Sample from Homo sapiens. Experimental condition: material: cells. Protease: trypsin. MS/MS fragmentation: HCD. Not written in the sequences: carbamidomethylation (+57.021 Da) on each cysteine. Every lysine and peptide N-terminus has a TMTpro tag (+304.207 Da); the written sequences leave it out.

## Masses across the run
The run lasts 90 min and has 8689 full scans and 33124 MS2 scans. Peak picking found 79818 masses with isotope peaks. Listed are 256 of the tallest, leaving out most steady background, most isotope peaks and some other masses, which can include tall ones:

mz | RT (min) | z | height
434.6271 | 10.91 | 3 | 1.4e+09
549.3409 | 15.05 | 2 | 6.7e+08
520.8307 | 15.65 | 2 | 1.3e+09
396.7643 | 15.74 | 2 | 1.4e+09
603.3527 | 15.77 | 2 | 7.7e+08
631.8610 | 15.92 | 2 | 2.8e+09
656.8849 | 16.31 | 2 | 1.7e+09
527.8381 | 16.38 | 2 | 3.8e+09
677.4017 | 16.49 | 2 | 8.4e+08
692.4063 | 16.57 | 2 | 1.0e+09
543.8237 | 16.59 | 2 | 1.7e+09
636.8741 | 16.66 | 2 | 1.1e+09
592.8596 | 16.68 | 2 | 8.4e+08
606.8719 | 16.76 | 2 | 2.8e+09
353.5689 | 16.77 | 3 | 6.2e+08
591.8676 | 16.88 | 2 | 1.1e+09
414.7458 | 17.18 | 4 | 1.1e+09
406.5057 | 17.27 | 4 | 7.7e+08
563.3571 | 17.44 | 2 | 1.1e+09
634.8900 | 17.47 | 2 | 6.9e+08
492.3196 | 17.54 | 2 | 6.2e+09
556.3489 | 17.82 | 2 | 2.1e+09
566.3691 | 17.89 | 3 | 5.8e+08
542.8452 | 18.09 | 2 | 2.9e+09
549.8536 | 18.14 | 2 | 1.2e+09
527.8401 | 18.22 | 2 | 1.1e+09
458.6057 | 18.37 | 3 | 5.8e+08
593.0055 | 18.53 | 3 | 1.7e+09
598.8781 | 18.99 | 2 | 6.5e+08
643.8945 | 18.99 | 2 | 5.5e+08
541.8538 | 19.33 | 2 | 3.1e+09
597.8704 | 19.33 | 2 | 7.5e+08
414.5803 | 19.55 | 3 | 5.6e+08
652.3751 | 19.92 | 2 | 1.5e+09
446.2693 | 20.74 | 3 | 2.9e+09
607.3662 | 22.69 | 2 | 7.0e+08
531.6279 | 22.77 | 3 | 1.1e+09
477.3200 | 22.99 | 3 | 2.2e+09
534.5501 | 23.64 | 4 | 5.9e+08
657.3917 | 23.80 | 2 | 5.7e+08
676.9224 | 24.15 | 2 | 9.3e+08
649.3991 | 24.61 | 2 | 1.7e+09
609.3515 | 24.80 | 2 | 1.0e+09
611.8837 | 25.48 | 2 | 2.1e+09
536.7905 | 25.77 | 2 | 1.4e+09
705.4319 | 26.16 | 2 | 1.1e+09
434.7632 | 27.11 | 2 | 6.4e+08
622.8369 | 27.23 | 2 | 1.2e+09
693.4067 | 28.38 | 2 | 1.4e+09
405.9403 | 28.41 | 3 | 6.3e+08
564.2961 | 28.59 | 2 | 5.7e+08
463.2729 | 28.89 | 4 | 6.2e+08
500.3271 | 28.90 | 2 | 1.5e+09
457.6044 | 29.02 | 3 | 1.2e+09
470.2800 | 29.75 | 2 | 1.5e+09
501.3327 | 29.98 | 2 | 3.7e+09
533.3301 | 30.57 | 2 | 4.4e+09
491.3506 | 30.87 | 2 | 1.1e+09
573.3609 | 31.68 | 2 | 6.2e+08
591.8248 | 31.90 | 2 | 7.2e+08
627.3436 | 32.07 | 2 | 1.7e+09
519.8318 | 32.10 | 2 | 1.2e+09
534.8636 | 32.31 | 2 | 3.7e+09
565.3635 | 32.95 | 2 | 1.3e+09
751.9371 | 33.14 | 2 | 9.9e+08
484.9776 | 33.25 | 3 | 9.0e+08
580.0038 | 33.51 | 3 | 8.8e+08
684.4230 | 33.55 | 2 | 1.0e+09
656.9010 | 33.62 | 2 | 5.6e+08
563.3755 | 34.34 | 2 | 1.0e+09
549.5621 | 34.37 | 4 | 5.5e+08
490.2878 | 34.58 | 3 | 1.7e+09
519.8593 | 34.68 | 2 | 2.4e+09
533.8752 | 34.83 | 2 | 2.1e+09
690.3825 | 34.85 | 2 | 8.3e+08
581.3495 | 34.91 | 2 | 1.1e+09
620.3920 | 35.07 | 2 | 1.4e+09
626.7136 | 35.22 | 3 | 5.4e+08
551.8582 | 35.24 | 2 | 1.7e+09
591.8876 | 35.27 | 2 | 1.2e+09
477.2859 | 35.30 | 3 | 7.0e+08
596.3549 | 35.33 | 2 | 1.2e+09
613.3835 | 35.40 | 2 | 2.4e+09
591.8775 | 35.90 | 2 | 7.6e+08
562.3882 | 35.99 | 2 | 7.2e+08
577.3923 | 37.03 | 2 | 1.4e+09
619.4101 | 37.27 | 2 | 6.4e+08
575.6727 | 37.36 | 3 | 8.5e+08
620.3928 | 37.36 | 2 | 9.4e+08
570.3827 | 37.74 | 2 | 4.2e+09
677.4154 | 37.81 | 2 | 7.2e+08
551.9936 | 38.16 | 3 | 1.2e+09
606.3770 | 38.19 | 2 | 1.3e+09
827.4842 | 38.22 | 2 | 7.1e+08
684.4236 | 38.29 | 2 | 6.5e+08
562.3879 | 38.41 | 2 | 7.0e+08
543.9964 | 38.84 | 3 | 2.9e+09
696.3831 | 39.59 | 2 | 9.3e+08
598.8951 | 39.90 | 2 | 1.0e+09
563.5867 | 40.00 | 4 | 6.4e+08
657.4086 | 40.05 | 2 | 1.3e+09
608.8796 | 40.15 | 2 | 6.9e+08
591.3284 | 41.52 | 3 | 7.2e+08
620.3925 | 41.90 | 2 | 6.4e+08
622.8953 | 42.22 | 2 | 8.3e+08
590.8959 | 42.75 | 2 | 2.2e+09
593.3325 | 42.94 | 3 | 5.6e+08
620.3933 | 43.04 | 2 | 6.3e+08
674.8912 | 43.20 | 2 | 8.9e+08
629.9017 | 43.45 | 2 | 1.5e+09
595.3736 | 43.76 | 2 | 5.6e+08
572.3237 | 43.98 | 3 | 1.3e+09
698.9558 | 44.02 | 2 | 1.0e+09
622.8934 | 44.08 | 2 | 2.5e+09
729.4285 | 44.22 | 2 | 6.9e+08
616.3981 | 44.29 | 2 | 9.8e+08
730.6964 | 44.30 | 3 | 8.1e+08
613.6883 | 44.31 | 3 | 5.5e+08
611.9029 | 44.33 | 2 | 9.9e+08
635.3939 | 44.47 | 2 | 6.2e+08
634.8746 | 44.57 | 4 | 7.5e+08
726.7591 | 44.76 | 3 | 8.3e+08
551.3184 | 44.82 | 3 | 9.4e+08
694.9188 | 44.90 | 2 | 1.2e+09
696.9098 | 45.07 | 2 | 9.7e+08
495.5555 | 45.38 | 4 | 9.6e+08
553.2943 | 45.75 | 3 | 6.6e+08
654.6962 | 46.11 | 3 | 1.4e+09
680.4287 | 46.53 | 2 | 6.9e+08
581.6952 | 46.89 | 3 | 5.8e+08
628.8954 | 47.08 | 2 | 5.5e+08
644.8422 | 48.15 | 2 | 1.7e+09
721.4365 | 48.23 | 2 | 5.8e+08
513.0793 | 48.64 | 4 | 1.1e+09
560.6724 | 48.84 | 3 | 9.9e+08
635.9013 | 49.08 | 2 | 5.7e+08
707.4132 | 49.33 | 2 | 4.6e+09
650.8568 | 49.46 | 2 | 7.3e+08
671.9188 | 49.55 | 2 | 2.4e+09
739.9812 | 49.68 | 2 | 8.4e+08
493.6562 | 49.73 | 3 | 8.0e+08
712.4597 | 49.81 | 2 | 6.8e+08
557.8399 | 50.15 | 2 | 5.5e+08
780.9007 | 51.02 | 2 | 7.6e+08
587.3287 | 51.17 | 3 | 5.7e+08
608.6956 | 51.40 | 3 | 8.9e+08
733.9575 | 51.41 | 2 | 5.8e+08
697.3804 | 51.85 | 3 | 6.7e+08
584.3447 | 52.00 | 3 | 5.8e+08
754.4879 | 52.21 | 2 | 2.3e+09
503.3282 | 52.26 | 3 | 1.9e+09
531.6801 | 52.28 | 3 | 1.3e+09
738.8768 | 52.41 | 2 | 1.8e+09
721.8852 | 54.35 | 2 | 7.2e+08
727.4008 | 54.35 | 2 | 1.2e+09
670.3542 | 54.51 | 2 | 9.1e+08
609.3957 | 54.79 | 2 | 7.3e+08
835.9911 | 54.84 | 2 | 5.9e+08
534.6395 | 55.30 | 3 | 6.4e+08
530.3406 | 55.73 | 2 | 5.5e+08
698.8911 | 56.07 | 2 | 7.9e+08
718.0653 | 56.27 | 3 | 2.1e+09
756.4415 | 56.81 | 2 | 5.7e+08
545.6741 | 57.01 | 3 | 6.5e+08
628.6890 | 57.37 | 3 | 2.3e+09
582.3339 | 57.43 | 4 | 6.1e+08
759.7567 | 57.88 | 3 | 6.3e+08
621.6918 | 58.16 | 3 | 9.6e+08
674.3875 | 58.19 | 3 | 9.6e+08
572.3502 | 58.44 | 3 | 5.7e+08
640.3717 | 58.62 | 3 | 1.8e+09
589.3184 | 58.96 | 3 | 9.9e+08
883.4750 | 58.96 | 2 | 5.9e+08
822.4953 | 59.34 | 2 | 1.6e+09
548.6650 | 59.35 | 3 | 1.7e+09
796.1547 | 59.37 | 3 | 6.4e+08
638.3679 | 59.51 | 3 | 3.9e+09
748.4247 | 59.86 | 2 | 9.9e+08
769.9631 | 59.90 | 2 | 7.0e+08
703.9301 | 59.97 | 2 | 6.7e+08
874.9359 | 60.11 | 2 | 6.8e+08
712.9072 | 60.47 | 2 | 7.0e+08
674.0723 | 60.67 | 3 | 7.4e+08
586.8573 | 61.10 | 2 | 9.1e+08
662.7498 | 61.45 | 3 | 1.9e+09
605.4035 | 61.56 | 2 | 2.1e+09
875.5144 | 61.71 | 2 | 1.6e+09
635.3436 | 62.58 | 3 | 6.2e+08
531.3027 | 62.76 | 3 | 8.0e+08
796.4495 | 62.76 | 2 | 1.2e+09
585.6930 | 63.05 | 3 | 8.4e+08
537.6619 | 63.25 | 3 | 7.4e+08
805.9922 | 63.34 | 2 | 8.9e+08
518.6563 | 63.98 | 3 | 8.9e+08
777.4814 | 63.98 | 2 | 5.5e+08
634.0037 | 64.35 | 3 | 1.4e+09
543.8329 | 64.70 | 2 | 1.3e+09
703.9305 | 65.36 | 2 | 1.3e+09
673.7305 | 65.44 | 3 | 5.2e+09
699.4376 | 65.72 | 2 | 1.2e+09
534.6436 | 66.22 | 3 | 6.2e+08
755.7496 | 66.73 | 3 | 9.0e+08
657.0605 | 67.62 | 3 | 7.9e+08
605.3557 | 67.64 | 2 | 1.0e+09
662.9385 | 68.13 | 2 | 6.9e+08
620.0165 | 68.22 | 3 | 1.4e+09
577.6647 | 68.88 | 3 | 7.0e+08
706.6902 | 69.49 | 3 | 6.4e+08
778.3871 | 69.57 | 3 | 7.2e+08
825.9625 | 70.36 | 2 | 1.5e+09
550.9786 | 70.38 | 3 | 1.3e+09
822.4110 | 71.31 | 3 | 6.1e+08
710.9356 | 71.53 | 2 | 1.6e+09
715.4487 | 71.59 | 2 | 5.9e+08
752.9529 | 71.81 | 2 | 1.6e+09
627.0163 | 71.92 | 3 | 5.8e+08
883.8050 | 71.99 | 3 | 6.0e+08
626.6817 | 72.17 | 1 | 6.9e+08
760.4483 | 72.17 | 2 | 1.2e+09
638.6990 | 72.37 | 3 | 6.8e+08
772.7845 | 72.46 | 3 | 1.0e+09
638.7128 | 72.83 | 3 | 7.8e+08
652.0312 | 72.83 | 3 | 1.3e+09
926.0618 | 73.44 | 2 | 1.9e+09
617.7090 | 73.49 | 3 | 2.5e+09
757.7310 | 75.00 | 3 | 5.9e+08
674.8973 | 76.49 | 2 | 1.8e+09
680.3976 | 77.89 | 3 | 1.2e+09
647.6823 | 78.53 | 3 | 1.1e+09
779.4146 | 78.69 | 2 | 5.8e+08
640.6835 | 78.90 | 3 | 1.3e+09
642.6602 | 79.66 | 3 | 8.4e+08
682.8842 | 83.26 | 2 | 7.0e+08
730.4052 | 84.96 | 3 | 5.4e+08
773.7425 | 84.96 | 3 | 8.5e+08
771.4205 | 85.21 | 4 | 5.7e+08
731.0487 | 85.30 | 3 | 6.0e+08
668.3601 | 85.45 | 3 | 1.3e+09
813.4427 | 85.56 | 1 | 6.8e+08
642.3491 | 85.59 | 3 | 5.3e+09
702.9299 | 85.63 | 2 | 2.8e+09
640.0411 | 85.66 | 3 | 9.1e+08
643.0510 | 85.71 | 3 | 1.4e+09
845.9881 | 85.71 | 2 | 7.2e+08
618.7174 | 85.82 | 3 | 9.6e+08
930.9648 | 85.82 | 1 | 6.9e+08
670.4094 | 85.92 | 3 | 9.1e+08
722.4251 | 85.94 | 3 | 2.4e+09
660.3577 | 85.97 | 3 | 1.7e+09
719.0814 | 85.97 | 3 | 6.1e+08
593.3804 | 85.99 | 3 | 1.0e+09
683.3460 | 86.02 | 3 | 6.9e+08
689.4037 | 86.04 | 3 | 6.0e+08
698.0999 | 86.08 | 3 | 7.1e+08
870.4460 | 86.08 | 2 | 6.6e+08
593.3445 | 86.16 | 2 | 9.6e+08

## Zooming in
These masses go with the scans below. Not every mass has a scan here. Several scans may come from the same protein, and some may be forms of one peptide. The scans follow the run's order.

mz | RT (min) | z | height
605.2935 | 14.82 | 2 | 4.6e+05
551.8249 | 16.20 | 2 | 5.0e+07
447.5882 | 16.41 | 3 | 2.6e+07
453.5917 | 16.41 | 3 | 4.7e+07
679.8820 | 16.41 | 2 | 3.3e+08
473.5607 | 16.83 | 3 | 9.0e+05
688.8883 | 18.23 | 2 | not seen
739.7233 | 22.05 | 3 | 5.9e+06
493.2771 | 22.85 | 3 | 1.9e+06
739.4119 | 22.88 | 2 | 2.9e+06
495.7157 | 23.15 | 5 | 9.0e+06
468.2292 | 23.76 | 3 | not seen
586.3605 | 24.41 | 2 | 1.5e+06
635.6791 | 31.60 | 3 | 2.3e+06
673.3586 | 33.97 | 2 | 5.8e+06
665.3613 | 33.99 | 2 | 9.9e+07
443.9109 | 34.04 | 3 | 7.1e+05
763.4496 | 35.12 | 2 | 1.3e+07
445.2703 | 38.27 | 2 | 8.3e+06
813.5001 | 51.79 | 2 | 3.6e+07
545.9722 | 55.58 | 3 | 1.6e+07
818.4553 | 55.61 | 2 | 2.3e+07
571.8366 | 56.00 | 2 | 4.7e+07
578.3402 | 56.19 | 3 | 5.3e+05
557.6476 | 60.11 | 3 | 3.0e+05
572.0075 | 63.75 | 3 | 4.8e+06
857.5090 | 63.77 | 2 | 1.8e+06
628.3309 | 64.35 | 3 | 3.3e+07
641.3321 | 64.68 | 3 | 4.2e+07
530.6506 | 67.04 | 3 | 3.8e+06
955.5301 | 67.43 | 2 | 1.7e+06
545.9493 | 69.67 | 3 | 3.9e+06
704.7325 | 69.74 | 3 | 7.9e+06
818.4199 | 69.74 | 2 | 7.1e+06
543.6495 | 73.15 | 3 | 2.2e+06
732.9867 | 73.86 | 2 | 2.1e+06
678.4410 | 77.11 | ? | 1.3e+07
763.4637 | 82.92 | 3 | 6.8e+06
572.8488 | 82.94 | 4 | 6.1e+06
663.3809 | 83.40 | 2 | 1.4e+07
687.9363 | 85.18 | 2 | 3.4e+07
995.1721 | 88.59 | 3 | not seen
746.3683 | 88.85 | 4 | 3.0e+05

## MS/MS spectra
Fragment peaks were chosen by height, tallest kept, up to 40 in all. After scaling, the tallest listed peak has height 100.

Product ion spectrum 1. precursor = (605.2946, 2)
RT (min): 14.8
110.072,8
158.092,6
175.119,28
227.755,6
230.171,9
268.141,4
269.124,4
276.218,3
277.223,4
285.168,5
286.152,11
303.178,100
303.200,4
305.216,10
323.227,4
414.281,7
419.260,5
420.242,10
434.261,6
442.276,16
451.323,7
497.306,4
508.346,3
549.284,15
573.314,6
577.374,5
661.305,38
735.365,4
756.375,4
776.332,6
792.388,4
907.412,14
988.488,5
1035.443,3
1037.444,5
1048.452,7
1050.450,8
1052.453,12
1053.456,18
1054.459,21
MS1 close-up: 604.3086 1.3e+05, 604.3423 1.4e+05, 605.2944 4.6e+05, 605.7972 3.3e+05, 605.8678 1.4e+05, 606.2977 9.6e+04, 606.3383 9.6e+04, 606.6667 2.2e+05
Interpretation: EDWGDQR (very high, 99%)
Fragment assignments: 158.092 [y1-NH3], 175.119 [y1], 285.168 [y2-H2O], 286.152 [y2-NH3], 303.178 [y2], 305.216 [tag ion], 434.261 [b1], 549.284 [b2], 661.305 [y5], 735.365 [b3], 776.332 [y6], 792.388 [b4], 907.412 [b5]

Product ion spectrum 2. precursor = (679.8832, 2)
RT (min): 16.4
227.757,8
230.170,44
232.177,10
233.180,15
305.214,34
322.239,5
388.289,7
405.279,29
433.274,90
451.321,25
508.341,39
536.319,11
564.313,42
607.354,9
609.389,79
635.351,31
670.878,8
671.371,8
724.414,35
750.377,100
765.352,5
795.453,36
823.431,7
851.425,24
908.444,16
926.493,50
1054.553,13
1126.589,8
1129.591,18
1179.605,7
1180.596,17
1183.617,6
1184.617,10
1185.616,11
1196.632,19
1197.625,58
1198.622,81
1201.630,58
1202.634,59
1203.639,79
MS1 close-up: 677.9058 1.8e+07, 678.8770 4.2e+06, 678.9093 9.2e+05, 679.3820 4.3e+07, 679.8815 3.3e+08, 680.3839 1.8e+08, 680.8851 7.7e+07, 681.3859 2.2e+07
Interpretation: QMADTGK (very high, 99%)
Fragment assignments: 305.214 [tag ion], 405.279 [a1], 433.274 [b1], 451.321 [y1], 508.341 [y2], 536.319 [a2], 564.313 [b2], 607.354 [a3], 609.389 [y3], 635.351 [b3], 670.878 [p-H2O++], 671.371 [p-NH3++], 724.414 [y4], 750.377 [b4], 795.453 [y5], 823.431 [a5], 851.425 [b5], 908.444 [b6], 926.493 [y6]

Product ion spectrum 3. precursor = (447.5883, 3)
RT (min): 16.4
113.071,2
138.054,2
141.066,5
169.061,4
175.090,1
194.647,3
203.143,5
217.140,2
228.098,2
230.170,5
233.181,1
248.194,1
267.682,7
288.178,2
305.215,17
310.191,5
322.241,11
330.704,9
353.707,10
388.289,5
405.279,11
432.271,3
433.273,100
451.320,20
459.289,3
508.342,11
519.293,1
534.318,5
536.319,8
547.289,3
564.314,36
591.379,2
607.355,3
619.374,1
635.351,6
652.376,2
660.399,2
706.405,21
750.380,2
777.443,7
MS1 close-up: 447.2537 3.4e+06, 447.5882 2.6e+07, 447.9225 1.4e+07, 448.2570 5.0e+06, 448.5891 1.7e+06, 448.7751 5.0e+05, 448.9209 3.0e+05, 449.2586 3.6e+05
Relative to scan 2, this peptide measures about 18.01 Da lighter. Recurring here: that scan's b1, b2, b3, b4, y1 and y2. Shifted by that mass: that scan's y3 to 591.379, y4 to 706.405, y5 to 777.443.
Interpretation: QMADT(-h2o)GK (high, 90%)
Fragment assignments: 113.071 [internal-T(-h2o)G-CO], 141.066 [internal-T(-h2o)G], 305.215 [tag ion], 353.707 [y4++], 405.279 [a1], 433.273 [b1], 451.320 [y1], 508.342 [y2], 536.319 [a2], 547.289 [b2-NH3], 564.314 [b2], 591.379 [y3], 607.355 [a3], 635.351 [b3], 706.405 [y4], 750.380 [b4], 777.443 [y5]

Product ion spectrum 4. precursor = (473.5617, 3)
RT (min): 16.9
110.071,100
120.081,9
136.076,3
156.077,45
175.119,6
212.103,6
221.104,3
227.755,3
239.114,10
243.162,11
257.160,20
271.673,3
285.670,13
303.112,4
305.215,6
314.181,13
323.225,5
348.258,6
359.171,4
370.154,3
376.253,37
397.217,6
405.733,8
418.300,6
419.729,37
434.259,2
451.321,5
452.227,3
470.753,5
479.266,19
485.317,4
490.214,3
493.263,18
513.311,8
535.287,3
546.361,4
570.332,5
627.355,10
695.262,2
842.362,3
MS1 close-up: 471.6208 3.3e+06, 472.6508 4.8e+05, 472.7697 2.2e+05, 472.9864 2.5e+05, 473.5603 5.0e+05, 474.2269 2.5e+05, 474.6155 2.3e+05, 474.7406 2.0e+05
Interpretation: AHGGPNFMM(ox)H (high, 95%)
Fragment assignments: 110.071 [imm(H)], 120.081 [imm(F)], 156.077 [y1], 212.103 [internal-PN], 239.114 [y2-CH4SO], 257.160 [b2++], 285.670 [b3++], 303.112 [y2], 305.215 [tag ion], 314.181 [b4++], 348.258 [a1], 359.171 [internal-PNF], 370.154 [y3-CH4SO], 376.253 [b1], 419.729 [b6++], 452.227 [p-CH4SO+++], 485.317 [a2], 490.214 [internal-PNFM], 493.263 [b7++], 513.311 [b2], 570.332 [b3], 627.355 [b4], 695.262 [y5], 842.362 [y8-CH4SO]

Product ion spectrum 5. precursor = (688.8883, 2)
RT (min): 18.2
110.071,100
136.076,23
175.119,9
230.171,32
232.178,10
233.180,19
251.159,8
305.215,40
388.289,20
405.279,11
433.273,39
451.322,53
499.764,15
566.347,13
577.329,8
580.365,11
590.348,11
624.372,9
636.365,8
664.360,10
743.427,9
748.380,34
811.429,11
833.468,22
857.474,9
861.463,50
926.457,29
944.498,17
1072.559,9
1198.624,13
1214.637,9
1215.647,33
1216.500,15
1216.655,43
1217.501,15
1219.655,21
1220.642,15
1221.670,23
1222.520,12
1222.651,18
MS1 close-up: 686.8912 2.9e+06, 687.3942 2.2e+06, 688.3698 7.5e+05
Interpretation: QSGSFDK (very high, 99%)
Fragment assignments: 305.215 [tag ion], 405.279 [a1], 433.273 [b1], 451.322 [y1], 566.347 [y2], 577.329 [b3], 636.365 [a4], 664.360 [b4], 811.429 [b5], 857.474 [y5], 926.457 [b6], 944.498 [y6]

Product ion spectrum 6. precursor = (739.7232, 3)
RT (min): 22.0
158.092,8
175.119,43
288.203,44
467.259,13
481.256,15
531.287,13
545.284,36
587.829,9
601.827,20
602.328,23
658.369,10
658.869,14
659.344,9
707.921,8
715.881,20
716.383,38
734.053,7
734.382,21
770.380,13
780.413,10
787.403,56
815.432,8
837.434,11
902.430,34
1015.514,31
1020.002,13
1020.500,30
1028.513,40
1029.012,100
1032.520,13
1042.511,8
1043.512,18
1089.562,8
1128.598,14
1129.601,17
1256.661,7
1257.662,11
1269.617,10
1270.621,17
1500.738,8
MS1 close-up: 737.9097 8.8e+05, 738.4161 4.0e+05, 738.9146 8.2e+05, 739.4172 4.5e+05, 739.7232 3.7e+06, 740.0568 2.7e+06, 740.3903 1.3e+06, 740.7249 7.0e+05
Interpretation: RQENEQLLDQNQEIR (very high, 99%)
Fragment assignments: 158.092 [y1-NH3], 175.119 [y1], 288.203 [y2], 481.256 [b5++], 545.284 [b6++], 601.827 [b7++], 602.328 [b7++ isotope], 658.369 [b8++], 658.869 [b8++ isotope], 659.344 [y5], 715.881 [b9++], 734.053 [p-NH3+++], 770.380 [y6-NH3], 787.403 [y6], 815.432 [b4-NH3], 902.430 [y7], 1015.514 [y8], 1089.562 [b6], 1128.598 [y9], 1129.601 [y9 isotope], 1256.661 [y10], 1257.662 [y10 isotope]

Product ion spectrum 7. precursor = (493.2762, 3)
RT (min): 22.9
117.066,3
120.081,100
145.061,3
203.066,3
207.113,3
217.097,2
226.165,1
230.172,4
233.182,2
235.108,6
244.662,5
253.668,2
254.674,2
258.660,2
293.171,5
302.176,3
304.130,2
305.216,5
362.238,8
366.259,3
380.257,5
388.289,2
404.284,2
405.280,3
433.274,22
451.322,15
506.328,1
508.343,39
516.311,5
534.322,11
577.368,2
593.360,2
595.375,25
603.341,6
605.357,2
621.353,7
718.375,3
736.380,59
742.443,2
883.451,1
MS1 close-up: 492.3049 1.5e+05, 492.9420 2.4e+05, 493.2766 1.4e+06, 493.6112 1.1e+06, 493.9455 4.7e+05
Interpretation: GATSDFSGK (very high, 99%)
Fragment assignments: 117.066 [internal-SG-CO], 120.081 [imm(F)], 145.061 [internal-SG], 203.066 [internal-SD], 207.113 [internal-FS-CO], 217.097 [internal-FS-H2O], 226.165 [y1++], 235.108 [internal-FS], 254.674 [y2++], 305.216 [tag ion], 362.238 [b1], 405.280 [a2], 433.274 [b2], 451.322 [y1], 506.328 [a3], 508.343 [y2], 516.311 [b3-H2O], 534.322 [b3], 577.368 [y3-H2O], 593.360 [a4], 595.375 [y3], 603.341 [b4-H2O], 621.353 [b4], 718.375 [b5-H2O], 736.380 [b5], 742.443 [y4], 883.451 [b6]

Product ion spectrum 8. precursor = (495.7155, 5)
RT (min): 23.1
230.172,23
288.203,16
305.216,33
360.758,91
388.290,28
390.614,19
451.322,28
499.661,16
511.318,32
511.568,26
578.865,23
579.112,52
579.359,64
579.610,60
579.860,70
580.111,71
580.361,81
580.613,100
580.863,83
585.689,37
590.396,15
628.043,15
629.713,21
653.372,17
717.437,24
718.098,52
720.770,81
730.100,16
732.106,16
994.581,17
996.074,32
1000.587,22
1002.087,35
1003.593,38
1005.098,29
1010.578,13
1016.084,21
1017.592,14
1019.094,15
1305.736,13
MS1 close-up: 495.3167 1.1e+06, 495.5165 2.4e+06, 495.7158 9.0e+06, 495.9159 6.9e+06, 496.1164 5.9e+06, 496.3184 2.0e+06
Interpretation: KKPTEEEIRK (high, 90%)
Fragment assignments: 305.216 [tag ion], 360.758 [y3++], 390.614 [b2+++], 451.322 [y1], 499.661 [b5+++], 585.689 [b7+++], 590.396 [y2-NH3], 653.372 [y8++], 1305.736 [y8]

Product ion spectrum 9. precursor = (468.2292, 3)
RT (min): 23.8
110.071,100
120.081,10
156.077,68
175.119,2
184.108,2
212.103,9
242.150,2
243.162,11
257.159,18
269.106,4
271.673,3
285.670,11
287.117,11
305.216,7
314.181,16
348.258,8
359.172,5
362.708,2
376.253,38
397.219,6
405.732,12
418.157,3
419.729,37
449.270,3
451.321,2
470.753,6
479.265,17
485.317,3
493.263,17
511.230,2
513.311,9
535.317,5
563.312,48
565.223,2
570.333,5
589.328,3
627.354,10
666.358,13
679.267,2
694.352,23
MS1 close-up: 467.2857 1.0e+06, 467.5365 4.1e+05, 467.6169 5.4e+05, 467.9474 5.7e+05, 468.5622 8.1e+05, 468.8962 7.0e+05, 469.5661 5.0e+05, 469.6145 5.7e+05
Compared with scan 4, this peptide measures about 16.00 Da lighter. The peaks in common include scan 4's b2++, b3, b3++, b4, b4++, b6++, b7++ and y1. Shifted by that mass: that scan's y2 to 287.117, y5 to 679.267.
Interpretation: AHGGPNFMMH (very high, 99%)
Fragment assignments: 110.071 [imm(H)], 120.081 [imm(F)], 156.077 [y1], 184.108 [internal-PN-CO], 212.103 [internal-PN], 257.159 [b2++], 269.106 [y2-H2O], 285.670 [b3++], 287.117 [y2], 305.216 [tag ion], 314.181 [b4++], 348.258 [a1], 359.172 [internal-PNF], 362.708 [b5++], 376.253 [b1], 418.157 [y3], 419.729 [b6++], 485.317 [a2], 493.263 [b7++], 513.311 [b2], 565.223 [y4], 570.333 [b3], 627.354 [b4], 679.267 [y5]

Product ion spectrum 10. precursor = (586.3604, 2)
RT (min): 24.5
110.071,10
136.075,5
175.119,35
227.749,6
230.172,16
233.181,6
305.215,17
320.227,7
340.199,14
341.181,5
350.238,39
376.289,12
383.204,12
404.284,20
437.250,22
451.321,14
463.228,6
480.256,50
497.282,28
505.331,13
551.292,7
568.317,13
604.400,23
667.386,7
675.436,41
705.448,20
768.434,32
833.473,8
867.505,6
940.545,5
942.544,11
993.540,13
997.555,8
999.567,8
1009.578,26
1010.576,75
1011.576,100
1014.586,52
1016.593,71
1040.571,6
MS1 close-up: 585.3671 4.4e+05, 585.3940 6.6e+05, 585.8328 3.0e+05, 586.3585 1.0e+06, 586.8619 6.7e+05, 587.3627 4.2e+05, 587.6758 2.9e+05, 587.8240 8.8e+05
Interpretation: VTVAPPGAR (very high, 99%)
Fragment assignments: 175.119 [y1], 305.215 [tag ion], 376.289 [a1], 383.204 [y4-NH3], 404.284 [b1], 480.256 [y5-NH3], 497.282 [y5], 505.331 [b2], 551.292 [y6-NH3], 568.317 [y6], 604.400 [b3], 667.386 [y7], 675.436 [b4], 768.434 [y8]

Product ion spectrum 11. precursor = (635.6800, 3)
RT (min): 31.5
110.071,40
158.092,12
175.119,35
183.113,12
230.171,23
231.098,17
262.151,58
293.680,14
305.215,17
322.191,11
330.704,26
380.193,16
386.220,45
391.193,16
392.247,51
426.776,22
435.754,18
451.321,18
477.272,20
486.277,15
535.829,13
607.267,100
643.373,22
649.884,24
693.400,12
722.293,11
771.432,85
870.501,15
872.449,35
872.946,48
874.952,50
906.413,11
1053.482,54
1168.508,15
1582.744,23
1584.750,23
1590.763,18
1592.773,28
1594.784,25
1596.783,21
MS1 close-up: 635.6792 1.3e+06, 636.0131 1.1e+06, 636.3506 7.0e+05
Interpretation: KDFALDSEESR (very high, 99%)
Fragment assignments: 158.092 [y1-NH3], 175.119 [y1], 262.151 [y2], 305.215 [tag ion], 391.193 [y3], 426.776 [b2++], 535.829 [b4++], 607.267 [y5], 649.884 [b6++], 693.400 [b7++], 722.293 [y6], 906.413 [y8], 1053.482 [y9], 1168.508 [y10]

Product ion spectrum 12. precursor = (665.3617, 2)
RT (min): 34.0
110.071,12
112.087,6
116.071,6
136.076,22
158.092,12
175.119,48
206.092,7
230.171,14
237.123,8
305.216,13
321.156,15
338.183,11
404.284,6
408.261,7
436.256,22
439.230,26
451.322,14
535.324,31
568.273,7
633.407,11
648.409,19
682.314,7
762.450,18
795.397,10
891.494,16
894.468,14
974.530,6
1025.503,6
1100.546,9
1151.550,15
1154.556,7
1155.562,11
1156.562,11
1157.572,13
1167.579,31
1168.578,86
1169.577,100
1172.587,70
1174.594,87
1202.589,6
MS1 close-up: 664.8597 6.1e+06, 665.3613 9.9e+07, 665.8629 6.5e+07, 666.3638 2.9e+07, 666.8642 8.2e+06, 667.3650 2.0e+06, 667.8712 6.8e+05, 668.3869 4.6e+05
Interpretation: MVLNETYR (very high, 99%)
Fragment assignments: 112.087 [imm(R-NH3)], 136.076 [imm(Y)], 158.092 [y1-NH3], 175.119 [y1], 305.216 [tag ion], 321.156 [y2-NH3], 338.183 [y2], 408.261 [a1], 436.256 [b1], 439.230 [y3], 535.324 [b2], 568.273 [y4], 648.409 [b3], 682.314 [y5], 762.450 [b4], 795.397 [y6], 891.494 [b5], 894.468 [y7], 974.530 [b6-H2O]

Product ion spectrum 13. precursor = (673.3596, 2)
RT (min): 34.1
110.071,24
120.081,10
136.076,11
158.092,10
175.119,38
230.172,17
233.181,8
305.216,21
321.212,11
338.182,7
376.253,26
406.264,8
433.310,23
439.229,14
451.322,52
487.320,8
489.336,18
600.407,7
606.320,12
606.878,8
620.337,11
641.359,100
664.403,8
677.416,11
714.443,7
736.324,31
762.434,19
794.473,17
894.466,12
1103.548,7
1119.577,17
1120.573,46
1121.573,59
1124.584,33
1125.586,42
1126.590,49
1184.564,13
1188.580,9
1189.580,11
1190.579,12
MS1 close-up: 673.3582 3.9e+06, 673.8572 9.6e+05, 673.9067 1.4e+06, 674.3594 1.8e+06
Against scan 12, the neutral mass is about 16.00 Da heavier. Recurring here: that scan's y1, y2, y3 and y7. Moved by the same mass: that scan's b3 to 664.403.
Interpretation: M(ox)VLNETYR (high, 90%)
Fragment assignments: 136.076 [imm(Y)], 158.092 [y1-NH3], 175.119 [y1], 305.216 [tag ion], 338.182 [y2], 439.229 [y3], 487.320 [b2-CH4SO], 600.407 [b3-CH4SO], 641.359 [p-CH4SO++], 664.403 [b3], 714.443 [b4-CH4SO], 894.466 [y7]

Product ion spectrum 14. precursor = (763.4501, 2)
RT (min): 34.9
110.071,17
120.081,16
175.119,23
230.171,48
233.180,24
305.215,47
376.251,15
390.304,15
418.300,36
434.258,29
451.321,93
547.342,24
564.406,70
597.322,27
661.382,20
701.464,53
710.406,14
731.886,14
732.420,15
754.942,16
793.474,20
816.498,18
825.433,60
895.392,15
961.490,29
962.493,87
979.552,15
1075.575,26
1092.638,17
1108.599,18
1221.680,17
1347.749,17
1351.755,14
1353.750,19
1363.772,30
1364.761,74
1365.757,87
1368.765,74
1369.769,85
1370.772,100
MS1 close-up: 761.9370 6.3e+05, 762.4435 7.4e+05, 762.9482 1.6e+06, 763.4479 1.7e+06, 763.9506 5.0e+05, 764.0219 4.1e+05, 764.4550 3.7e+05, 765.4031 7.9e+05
Interpretation: EYIDHLK (very high, 99%)
Fragment assignments: 110.071 [imm(H)], 305.215 [tag ion], 434.258 [b1], 451.321 [y1], 564.406 [y2], 597.322 [b2], 701.464 [y3], 710.406 [b3], 754.942 [p-NH3++], 816.498 [y4], 825.433 [b4], 962.493 [b5], 1075.575 [b6], 1092.638 [y6]
Likely also present: LENAGGDLK, 2+, precursor 762.95. Ions: 547.342 [b2], 661.382 [b3], 732.420 [b4], 793.474 [y5], 961.490 [b7]

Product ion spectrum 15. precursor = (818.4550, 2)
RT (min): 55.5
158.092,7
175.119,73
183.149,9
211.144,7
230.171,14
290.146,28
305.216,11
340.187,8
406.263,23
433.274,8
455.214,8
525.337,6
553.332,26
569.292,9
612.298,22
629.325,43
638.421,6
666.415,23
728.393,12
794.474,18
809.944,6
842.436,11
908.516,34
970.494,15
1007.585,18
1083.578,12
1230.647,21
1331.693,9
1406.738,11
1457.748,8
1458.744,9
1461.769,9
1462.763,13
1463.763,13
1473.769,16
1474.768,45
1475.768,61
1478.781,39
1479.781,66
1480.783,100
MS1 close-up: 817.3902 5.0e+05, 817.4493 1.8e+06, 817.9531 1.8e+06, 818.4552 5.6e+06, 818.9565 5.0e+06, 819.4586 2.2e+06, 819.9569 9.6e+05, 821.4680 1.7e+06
Interpretation: TFIQNVPLEDR (very high, 99%)
Fragment assignments: 158.092 [y1-NH3], 175.119 [y1], 183.149 [internal-PL-CO], 211.144 [internal-PL], 290.146 [y2], 305.216 [tag ion], 340.187 [internal-PLE], 406.263 [b1], 455.214 [internal-PLED], 525.337 [a2], 553.332 [b2], 612.298 [y5-NH3], 629.325 [y5], 638.421 [a3], 666.415 [b3], 728.393 [y6], 794.474 [b4], 809.944 [p-NH3++], 842.436 [y7], 908.516 [b5], 970.494 [y8], 1007.585 [b6], 1083.578 [y9], 1230.647 [y10]

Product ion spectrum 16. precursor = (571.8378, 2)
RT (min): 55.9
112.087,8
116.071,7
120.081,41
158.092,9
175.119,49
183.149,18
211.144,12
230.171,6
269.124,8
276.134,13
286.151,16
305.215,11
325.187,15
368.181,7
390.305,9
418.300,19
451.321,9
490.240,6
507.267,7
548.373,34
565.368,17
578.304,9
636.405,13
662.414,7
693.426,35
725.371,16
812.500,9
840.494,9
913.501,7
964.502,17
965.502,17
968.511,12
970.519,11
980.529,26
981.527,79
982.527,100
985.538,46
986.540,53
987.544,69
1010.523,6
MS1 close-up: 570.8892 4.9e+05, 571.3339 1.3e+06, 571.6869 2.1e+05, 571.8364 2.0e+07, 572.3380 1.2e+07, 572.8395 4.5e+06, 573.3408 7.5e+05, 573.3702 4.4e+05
Interpretation: LFAGFQR (very high, 99%)
Fragment assignments: 112.087 [imm(R-NH3)], 120.081 [imm(F)], 158.092 [y1-NH3], 175.119 [y1], 276.134 [internal-FAG], 286.151 [y2-NH3], 305.215 [tag ion], 390.305 [a1], 418.300 [b1], 490.240 [y4-NH3], 507.267 [y4], 565.368 [b2], 578.304 [y5], 636.405 [b3], 693.426 [b4], 725.371 [y6], 812.500 [a5], 840.494 [b5]

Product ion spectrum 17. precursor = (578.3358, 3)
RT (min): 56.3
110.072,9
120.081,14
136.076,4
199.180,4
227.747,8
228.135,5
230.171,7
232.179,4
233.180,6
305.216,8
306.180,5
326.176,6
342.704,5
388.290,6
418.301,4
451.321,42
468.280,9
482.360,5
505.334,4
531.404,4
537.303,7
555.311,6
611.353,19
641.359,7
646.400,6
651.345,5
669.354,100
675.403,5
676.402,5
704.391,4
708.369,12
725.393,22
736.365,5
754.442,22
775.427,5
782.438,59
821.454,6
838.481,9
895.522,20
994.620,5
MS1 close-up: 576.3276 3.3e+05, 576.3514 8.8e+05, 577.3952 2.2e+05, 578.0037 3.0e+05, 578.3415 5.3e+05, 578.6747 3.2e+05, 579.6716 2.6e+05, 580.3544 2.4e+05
Interpretation: YSNILLNCK (very high, 99%)
Fragment assignments: 136.076 [imm(Y)], 228.135 [internal-NI], 305.216 [tag ion], 306.180 [y2++], 451.321 [y1], 468.280 [b1], 537.303 [b2-H2O], 555.311 [b2], 611.353 [y2], 641.359 [a3], 651.345 [b3-H2O], 669.354 [b3], 708.369 [y3-NH3], 725.393 [y3], 754.442 [a4], 782.438 [b4], 821.454 [y4-NH3], 838.481 [y4], 895.522 [b5]

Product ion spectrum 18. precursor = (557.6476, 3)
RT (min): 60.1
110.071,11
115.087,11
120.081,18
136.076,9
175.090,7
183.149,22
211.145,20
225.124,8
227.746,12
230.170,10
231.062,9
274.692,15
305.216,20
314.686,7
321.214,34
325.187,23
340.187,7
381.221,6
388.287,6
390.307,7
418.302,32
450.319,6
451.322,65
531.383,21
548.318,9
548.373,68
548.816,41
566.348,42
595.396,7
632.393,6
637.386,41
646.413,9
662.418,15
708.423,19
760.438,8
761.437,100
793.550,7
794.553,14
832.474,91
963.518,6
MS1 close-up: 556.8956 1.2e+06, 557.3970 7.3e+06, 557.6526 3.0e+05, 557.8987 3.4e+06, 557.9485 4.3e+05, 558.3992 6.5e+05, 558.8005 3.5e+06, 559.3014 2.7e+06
Interpretation: LLDDAMAADK (very high, 99%)
Fragment assignments: 231.062 [internal-DD], 305.216 [tag ion], 390.307 [a1], 418.302 [b1], 451.322 [y1], 531.383 [b2], 566.348 [y2], 637.386 [y3], 646.413 [b3], 708.423 [y4], 761.437 [b4], 832.474 [b5], 963.518 [b6]

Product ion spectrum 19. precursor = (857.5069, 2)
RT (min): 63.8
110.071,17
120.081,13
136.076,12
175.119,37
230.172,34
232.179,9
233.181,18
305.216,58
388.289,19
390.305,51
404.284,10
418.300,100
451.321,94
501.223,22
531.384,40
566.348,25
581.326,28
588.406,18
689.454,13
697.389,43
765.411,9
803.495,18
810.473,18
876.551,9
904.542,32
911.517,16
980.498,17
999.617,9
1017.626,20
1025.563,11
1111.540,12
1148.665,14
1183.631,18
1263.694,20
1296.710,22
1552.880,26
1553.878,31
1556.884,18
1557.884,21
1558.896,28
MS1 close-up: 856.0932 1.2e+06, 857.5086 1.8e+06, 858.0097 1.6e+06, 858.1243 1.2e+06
Interpretation: ILGTNTIMDK (very high, 99%)
Fragment assignments: 305.216 [tag ion], 390.305 [a1], 418.300 [b1], 451.321 [y1], 531.384 [b2], 566.348 [y2], 588.406 [b3], 689.454 [b4], 697.389 [y3], 803.495 [b5], 810.473 [y4], 876.551 [a6], 904.542 [b6], 911.517 [y5], 999.617 [b7-H2O], 1017.626 [b7], 1025.563 [y6], 1148.665 [b8], 1183.631 [y8], 1263.694 [b9], 1296.710 [y9]

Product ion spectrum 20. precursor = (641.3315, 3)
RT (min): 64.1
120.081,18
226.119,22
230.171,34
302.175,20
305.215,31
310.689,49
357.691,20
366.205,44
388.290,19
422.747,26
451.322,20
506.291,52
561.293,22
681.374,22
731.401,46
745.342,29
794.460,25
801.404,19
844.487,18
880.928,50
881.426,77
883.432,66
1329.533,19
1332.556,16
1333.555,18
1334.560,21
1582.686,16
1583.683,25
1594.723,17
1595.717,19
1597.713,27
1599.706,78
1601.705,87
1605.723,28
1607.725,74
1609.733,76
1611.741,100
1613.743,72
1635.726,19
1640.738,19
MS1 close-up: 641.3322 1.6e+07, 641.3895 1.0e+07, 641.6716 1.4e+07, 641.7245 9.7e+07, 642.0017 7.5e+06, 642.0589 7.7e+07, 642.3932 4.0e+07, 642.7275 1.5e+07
Interpretation: PNSQSLRSGNWSER (very low, 35%)
Fragment assignments: 305.215 [tag ion], 731.401 [b4], 801.404 [b5-NH3]

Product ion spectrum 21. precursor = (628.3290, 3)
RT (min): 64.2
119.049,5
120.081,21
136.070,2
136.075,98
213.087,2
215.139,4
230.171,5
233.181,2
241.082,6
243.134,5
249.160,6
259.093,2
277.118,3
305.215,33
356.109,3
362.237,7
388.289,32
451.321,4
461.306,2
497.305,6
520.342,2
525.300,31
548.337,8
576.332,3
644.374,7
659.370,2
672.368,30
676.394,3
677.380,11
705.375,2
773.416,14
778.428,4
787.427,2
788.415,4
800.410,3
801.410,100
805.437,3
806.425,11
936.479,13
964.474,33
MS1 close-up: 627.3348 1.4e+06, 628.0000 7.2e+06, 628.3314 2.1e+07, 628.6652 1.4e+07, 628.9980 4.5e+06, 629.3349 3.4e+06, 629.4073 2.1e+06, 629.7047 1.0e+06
Interpretation: GYFEYIEEN(-nh3)K (moderate, 75%)
Fragment assignments: 120.081 [imm(F)], 136.075 [imm(Y)], 215.139 [internal-IE-CO], 241.082 [internal-EE-H2O], 243.134 [internal-IE], 259.093 [internal-EE], 277.118 [internal-FE], 305.215 [tag ion], 356.109 [internal-EEN(-nh3)], 362.237 [b1], 451.321 [y1], 497.305 [a2], 525.300 [b2], 548.337 [y2], 644.374 [a3], 659.370 [y3-H2O], 672.368 [b3], 677.380 [y3], 773.416 [a4], 788.415 [y4-H2O], 801.410 [b4], 806.425 [y4], 936.479 [a5], 964.474 [b5]

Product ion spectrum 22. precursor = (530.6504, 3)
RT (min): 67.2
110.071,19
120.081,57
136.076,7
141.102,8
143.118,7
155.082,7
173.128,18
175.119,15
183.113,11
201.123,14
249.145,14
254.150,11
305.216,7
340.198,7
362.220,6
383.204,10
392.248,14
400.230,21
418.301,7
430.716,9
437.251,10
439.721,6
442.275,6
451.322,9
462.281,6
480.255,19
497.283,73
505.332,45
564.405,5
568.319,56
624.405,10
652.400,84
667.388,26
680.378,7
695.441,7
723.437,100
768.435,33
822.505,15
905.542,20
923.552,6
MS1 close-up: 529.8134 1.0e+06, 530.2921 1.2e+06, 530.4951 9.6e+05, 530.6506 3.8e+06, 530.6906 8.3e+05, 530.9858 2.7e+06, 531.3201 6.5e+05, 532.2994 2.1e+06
Relative to scan 10, the neutral mass is about 418.22 Da heavier. The peaks in common include scan 10's y1, y5, y6, y7 and y8. Moved by the same mass: that scan's b1 to 822.505 (b5 here), b2 to 923.552 (b6 here).
Interpretation: SLFAVTVAPPGAR (very high, 99%)
Fragment assignments: 120.081 [imm(F)], 155.082 [internal-PG], 173.128 [internal-VT-CO], 175.119 [y1], 183.113 [internal-VT-H2O], 201.123 [internal-VT], 249.145 [y5++], 305.216 [tag ion], 383.204 [y4-NH3], 392.248 [b1], 400.230 [y4], 480.255 [y5-NH3], 497.283 [y5], 505.332 [b2], 568.319 [y6], 624.405 [a3], 652.400 [b3], 667.388 [y7], 695.441 [a4], 723.437 [b4], 768.435 [y8], 822.505 [b5], 905.542 [b6-H2O], 923.552 [b6]

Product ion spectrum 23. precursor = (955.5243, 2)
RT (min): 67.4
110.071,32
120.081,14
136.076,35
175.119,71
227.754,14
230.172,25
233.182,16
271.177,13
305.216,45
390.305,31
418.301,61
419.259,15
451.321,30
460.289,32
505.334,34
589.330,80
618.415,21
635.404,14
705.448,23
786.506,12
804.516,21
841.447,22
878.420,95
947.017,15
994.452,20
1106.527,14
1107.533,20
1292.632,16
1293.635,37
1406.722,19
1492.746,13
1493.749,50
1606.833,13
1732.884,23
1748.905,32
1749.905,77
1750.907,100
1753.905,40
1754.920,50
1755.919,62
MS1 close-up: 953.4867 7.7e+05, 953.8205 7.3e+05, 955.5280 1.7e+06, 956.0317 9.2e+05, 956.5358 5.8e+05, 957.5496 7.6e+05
Interpretation: LSISVIDSSDEATIR (very high, 99%)
Fragment assignments: 175.119 [y1], 271.177 [y2-NH3], 305.216 [tag ion], 390.305 [a1], 418.301 [b1], 460.289 [y4], 505.334 [b2], 589.330 [y5], 618.415 [b3], 705.448 [b4], 786.506 [b5-H2O], 804.516 [b5], 878.420 [y8], 947.017 [p-NH3++], 1106.527 [y10], 1292.632 [y12], 1492.746 [y14]

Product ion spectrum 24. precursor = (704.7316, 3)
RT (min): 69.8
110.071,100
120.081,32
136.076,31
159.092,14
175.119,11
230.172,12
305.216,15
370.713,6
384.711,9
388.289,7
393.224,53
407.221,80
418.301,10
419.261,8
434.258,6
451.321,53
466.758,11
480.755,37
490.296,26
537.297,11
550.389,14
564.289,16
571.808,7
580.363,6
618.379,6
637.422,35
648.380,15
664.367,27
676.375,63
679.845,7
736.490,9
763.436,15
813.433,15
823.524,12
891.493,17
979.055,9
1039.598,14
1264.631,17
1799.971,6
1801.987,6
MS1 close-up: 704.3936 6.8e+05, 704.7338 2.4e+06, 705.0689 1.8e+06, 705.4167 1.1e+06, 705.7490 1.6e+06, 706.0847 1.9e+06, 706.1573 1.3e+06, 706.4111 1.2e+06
Interpretation: NAWHFISESVSVK (very high, 99%)
Fragment assignments: 110.071 [imm(H)], 120.081 [imm(F)], 159.092 [imm(W)], 305.216 [tag ion], 407.221 [b4++], 419.261 [b1], 451.321 [y1], 480.755 [b5++], 490.296 [b2], 537.297 [b6++], 550.389 [y2], 571.808 [b7-H2O++], 637.422 [y3], 648.380 [a3], 676.375 [b3], 679.845 [b9-H2O++], 736.490 [y4], 813.433 [b4], 823.524 [y5], 1039.598 [y7]

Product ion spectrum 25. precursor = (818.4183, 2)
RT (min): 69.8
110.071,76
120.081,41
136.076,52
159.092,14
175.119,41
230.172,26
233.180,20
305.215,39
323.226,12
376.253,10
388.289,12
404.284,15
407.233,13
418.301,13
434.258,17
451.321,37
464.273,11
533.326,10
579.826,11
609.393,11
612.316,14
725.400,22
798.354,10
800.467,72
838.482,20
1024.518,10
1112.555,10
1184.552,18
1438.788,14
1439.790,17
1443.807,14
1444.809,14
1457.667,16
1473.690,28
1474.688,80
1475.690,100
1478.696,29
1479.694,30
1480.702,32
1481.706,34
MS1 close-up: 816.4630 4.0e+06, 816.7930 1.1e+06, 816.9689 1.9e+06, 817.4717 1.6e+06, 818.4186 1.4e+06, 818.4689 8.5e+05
Interpretation: FCLICNYVSR (very high, 99%)
Fragment assignments: 120.081 [imm(F)], 136.076 [imm(Y)], 175.119 [y1], 305.215 [tag ion], 612.316 [b2], 725.400 [b3], 798.354 [y6], 838.482 [b4], 1024.518 [y8], 1112.555 [b6], 1184.552 [y9]

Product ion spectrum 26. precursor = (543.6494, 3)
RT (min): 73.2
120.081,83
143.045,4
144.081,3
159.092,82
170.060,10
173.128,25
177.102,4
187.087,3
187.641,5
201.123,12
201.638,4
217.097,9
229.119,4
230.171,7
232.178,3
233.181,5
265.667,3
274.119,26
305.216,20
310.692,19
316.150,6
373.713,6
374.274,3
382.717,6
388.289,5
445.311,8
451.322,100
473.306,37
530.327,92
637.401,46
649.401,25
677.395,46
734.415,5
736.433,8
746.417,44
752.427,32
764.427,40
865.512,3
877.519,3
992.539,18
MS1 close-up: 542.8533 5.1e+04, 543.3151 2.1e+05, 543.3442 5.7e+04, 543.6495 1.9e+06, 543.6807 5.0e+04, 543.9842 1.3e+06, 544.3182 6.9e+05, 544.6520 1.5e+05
Interpretation: PAGFSLDWK (very high, 99%)
Fragment assignments: 120.081 [imm(F)], 159.092 [imm(W)], 173.128 [internal-SL-CO], 201.123 [internal-SL], 229.119 [internal-LD], 305.216 [tag ion], 310.692 [y2-NH3++], 316.150 [internal-SLD], 374.274 [a1], 445.311 [a2], 451.322 [y1], 473.306 [b2], 530.327 [b3], 637.401 [y2], 649.401 [a4], 677.395 [b4], 734.415 [y3-H2O], 736.433 [a5], 746.417 [b5-H2O], 752.427 [y3], 764.427 [b5], 865.512 [y4], 877.519 [b6], 992.539 [b7]

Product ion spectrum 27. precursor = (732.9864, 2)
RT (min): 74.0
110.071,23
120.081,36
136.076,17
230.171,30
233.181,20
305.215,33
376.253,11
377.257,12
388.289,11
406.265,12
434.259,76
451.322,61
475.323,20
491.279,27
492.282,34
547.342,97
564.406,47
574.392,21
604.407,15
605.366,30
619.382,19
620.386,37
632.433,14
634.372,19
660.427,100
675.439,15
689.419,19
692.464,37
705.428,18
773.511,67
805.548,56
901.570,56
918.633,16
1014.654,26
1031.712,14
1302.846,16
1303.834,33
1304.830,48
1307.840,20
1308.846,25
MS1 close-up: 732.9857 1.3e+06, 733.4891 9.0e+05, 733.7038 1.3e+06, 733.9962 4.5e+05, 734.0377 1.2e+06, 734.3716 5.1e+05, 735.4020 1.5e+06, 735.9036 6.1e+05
Interpretation: ELLIQLK (moderate, 75%); else EIILQLK (very low, 20%)
Mass alone cannot separate the I and L versions.
Fragment assignments (first sequence): 305.215 [tag ion], 406.265 [a1], 434.259 [b1], 451.322 [y1], 547.342 [b2], 564.406 [y2], 632.433 [a3], 660.427 [b3], 675.439 [y3-NH3], 692.464 [y3], 773.511 [b4], 805.548 [y4], 901.570 [b5], 918.633 [y5], 1014.654 [b6], 1031.712 [y6]

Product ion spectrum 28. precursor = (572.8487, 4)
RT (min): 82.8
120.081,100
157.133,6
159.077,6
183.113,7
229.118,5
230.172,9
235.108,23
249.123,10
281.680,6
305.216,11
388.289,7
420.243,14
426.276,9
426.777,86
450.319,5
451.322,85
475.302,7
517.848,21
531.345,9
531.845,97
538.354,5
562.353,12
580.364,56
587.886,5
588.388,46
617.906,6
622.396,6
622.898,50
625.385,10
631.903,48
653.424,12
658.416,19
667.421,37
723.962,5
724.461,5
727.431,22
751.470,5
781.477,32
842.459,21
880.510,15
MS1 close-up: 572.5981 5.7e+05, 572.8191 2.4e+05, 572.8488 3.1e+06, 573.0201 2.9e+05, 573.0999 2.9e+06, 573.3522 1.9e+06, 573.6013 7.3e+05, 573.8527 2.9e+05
Interpretation: DKPLLSALDFEK (very high, 99%)
Fragment assignments: 120.081 [imm(F)], 159.077 [internal-SA], 229.118 [internal-LD], 281.680 [y2-H2O++], 305.216 [tag ion], 420.243 [b1], 426.777 [b2++], 451.322 [y1], 475.302 [b3++], 531.845 [b4++], 562.353 [y2-H2O], 580.364 [y2], 588.388 [b5++], 622.898 [b6-H2O++], 631.903 [b6++], 658.416 [b7-H2O++], 667.421 [b7++], 723.962 [b8++], 724.461 [b8++ isotope], 727.431 [y3], 781.477 [b9++], 842.459 [y4]

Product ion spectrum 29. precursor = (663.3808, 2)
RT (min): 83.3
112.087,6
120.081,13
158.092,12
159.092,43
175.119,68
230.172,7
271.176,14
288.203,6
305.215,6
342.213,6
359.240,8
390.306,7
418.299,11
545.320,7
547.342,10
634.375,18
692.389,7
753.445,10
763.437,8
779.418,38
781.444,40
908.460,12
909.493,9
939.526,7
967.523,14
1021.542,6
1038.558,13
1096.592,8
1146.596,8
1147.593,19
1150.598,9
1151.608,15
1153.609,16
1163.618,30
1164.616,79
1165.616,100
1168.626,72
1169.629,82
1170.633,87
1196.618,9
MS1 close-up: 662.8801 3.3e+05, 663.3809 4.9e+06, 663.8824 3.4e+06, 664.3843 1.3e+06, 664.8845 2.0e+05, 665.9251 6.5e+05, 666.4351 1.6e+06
Interpretation: LESFWALR (very high, 99%)
Fragment assignments: 112.087 [imm(R-NH3)], 120.081 [imm(F)], 158.092 [y1-NH3], 159.092 [imm(W)], 175.119 [y1], 271.176 [y2-NH3], 288.203 [y2], 305.215 [tag ion], 342.213 [y3-NH3], 359.240 [y3], 390.306 [a1], 418.299 [b1], 545.320 [y4], 547.342 [b2], 634.375 [b3], 692.389 [y5], 753.445 [a4], 763.437 [b4-H2O], 779.418 [y6], 781.444 [b4], 908.460 [y7], 939.526 [a5], 967.523 [b5], 1038.558 [b6]

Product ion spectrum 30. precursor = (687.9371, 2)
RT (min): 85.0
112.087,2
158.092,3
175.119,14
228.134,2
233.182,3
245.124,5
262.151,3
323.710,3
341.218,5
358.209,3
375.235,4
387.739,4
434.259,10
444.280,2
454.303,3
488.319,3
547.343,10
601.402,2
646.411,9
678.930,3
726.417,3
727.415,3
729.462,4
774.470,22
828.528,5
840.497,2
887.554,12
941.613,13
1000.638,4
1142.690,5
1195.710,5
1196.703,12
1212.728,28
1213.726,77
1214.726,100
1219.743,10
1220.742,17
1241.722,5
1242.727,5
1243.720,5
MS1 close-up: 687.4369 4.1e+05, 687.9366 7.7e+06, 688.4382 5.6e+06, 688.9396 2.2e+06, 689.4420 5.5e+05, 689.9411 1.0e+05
Interpretation: EIVQIILSR (very high, 99%)
Fragment assignments: 112.087 [imm(R-NH3)], 158.092 [y1-NH3], 175.119 [y1], 245.124 [y2-NH3], 262.151 [y2], 341.218 [internal-IVQ], 358.209 [y3-NH3], 375.235 [y3], 434.259 [b1], 454.303 [internal-IVQI], 488.319 [y4], 547.343 [b2], 601.402 [y5], 646.411 [b3], 678.930 [p-H2O++], 729.462 [y6], 774.470 [b4], 828.528 [y7], 887.554 [b5], 941.613 [y8], 1000.638 [b6]

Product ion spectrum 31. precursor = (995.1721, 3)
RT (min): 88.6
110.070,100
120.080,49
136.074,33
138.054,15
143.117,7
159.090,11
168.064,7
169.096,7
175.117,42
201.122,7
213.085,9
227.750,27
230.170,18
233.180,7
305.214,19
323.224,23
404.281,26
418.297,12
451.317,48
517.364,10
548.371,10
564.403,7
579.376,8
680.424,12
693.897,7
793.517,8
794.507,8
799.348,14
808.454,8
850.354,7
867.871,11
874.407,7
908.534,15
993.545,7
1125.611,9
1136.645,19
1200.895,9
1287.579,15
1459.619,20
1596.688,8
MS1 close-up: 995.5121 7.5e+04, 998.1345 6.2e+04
Interpretation: VLYIDIDIHHGDGVEEAFYTTDR selected as M+1 (high, 90%)
Fragment assignments: 110.070 [imm(H)], 120.080 [imm(F)], 136.074 [imm(Y)], 175.117 [y1], 305.214 [tag ion], 404.281 [b1], 517.364 [b2], 680.424 [b3], 693.897 [b9++], 793.517 [b4], 908.534 [b5], 1136.645 [b7], 1287.579 [y11], 1459.619 [y13], 1596.688 [y14]

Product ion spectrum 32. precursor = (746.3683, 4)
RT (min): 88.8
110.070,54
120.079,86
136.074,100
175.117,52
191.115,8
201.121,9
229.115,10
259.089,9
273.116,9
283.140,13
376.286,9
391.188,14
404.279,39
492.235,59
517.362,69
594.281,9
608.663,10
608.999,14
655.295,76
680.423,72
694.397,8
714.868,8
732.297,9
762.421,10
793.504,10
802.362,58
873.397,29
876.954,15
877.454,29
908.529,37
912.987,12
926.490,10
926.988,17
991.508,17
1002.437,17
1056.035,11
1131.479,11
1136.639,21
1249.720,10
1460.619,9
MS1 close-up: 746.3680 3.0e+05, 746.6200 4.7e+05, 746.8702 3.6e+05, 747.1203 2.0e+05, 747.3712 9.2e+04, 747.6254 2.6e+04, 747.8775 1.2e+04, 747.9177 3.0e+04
Interpretation: VLYIDIDIHHGDGVEEAFYTTDR (high, 90%)
Fragment assignments: 110.070 [imm(H)], 120.079 [imm(F)], 136.074 [imm(Y)], 175.117 [y1], 201.121 [internal-ID-CO], 229.115 [internal-ID], 259.089 [internal-EE], 273.116 [y2-NH3], 376.286 [a1], 391.188 [y3], 404.279 [b1], 492.235 [y4], 517.362 [b2], 655.295 [y5], 680.423 [b3], 762.421 [b10++], 793.504 [b4], 802.362 [y6], 873.397 [y7], 876.954 [b13++], 877.454 [b13++ isotope], 908.529 [b5], 926.490 [b14++], 926.988 [b14++ isotope], 1002.437 [y8], 1131.479 [y9], 1136.639 [b7], 1249.720 [b8]

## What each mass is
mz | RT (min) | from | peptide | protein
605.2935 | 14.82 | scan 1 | EDWGDQR | MRC2
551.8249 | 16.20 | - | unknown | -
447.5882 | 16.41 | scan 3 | QMADT(-h2o)GK | HNRNPU
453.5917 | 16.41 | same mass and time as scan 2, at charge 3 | QMADTGK | HNRNPU
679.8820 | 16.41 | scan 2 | QMADTGK | HNRNPU
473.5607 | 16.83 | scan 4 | AHGGPNFMM(ox)H | CNOT1
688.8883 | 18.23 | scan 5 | QSGSFDK | RFC4
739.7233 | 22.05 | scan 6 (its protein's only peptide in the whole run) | RQENEQLLDQNQEIR | KRTCAP3 (or a close relative) (rests on one peptide)
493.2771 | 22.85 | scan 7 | GATSDFSGK | SACS
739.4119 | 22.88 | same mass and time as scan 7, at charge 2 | GATSDFSGK | SACS
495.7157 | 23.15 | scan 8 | KKPTEEEIRK | ANKZF1
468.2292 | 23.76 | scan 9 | AHGGPNFMMH | CNOT1
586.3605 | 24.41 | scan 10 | VTVAPPGAR | HNRNPU
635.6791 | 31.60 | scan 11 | KDFALDSEESR | CNOT1
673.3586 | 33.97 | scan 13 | M(ox)VLNETYR | CNOT1
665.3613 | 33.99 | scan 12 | MVLNETYR | CNOT1
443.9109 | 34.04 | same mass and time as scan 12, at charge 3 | MVLNETYR | CNOT1
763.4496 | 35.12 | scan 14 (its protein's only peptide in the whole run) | EYIDHLK | SUGP2 (rests on one peptide)
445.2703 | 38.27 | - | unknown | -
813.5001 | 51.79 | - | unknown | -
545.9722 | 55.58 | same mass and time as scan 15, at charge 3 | TFIQNVPLEDR | HNRNPU
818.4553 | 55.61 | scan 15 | TFIQNVPLEDR | HNRNPU
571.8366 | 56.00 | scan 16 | LFAGFQR | HNRNPU
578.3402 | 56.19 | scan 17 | YSNILLNCK | SACS
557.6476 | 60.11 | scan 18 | LLDDAMAADK | GLOD4
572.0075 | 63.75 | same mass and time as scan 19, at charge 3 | ILGTNTIMDK | HNRNPU
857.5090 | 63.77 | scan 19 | ILGTNTIMDK | HNRNPU
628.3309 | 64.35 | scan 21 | GYFEYIEEN(-nh3)K (uncertain) | HNRNPU, if the peptide is right
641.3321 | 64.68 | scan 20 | PNSQSLRSGNWSER (only a guess) | -
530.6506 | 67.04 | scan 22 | SLFAVTVAPPGAR | HNRNPU
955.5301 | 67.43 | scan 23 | LSISVIDSSDEATIR | SACS
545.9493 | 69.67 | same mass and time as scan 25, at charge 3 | FCLICNYVSR | RFC4
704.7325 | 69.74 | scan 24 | NAWHFISESVSVK | SACS
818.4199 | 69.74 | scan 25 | FCLICNYVSR | RFC4
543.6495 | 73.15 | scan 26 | PAGFSLDWK | SACS
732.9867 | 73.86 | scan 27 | ELLIQLK (I or L uncertain) | SACS (or a close relative)
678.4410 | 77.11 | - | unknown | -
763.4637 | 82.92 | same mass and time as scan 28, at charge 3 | DKPLLSALDFEK | ANKZF1
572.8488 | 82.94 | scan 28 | DKPLLSALDFEK | ANKZF1
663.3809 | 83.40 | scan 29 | LESFWALR | STK11IP
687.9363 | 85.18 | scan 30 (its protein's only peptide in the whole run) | EIVQIILSR | AP1S3 (rests on one peptide)
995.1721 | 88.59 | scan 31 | VLYIDIDIHHGDGVEEAFYTTDR selected as M+1 | HDAC1 (or a close relative)
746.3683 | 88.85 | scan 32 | VLYIDIDIHHGDGVEEAFYTTDR | HDAC1 (or a close relative)

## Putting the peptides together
- Scans 2, 3, 10, 15, 16, 19 and 22: 6 peptides of Heterogeneous nuclear ribonucleoprotein U (HNRNPU, Q00839). These scans cover residues 192-204, 474-484, 527-536, 545-551 and 595-601 of its 825 residues. Scan 21 may belong here too.
- Scans 4, 9, 11, 12 and 13: 3 peptides of CCR4-NOT transcription complex subunit 1 (CNOT1, A5YKK6). These scans cover residues 1164-1171, 1426-1436 and 1824-1833 of its 2376 residues.
- Scans 5 and 25: 2 peptides of Replication factor C subunit 4 (RFC4, P35249). These scans cover residues 176-185 and 282-288 of its 363 residues.
- Scans 7, 17, 23, 24, 26 and 27: 6 peptides of Sacsin (SACS, Q9NZJ4). These scans cover residues 435-443, 962-976, 2222-2230, 2924-2930, 3196-3204 and 3246-3258 of its 4579 residues. 1 of the peptides could also come from a close relative.
- Scans 8 and 28: 2 peptides of tRNA endonuclease ANKZF1 (ANKZF1, Q9H8Y5). These scans cover residues 106-117 and 374-383 of its 726 residues.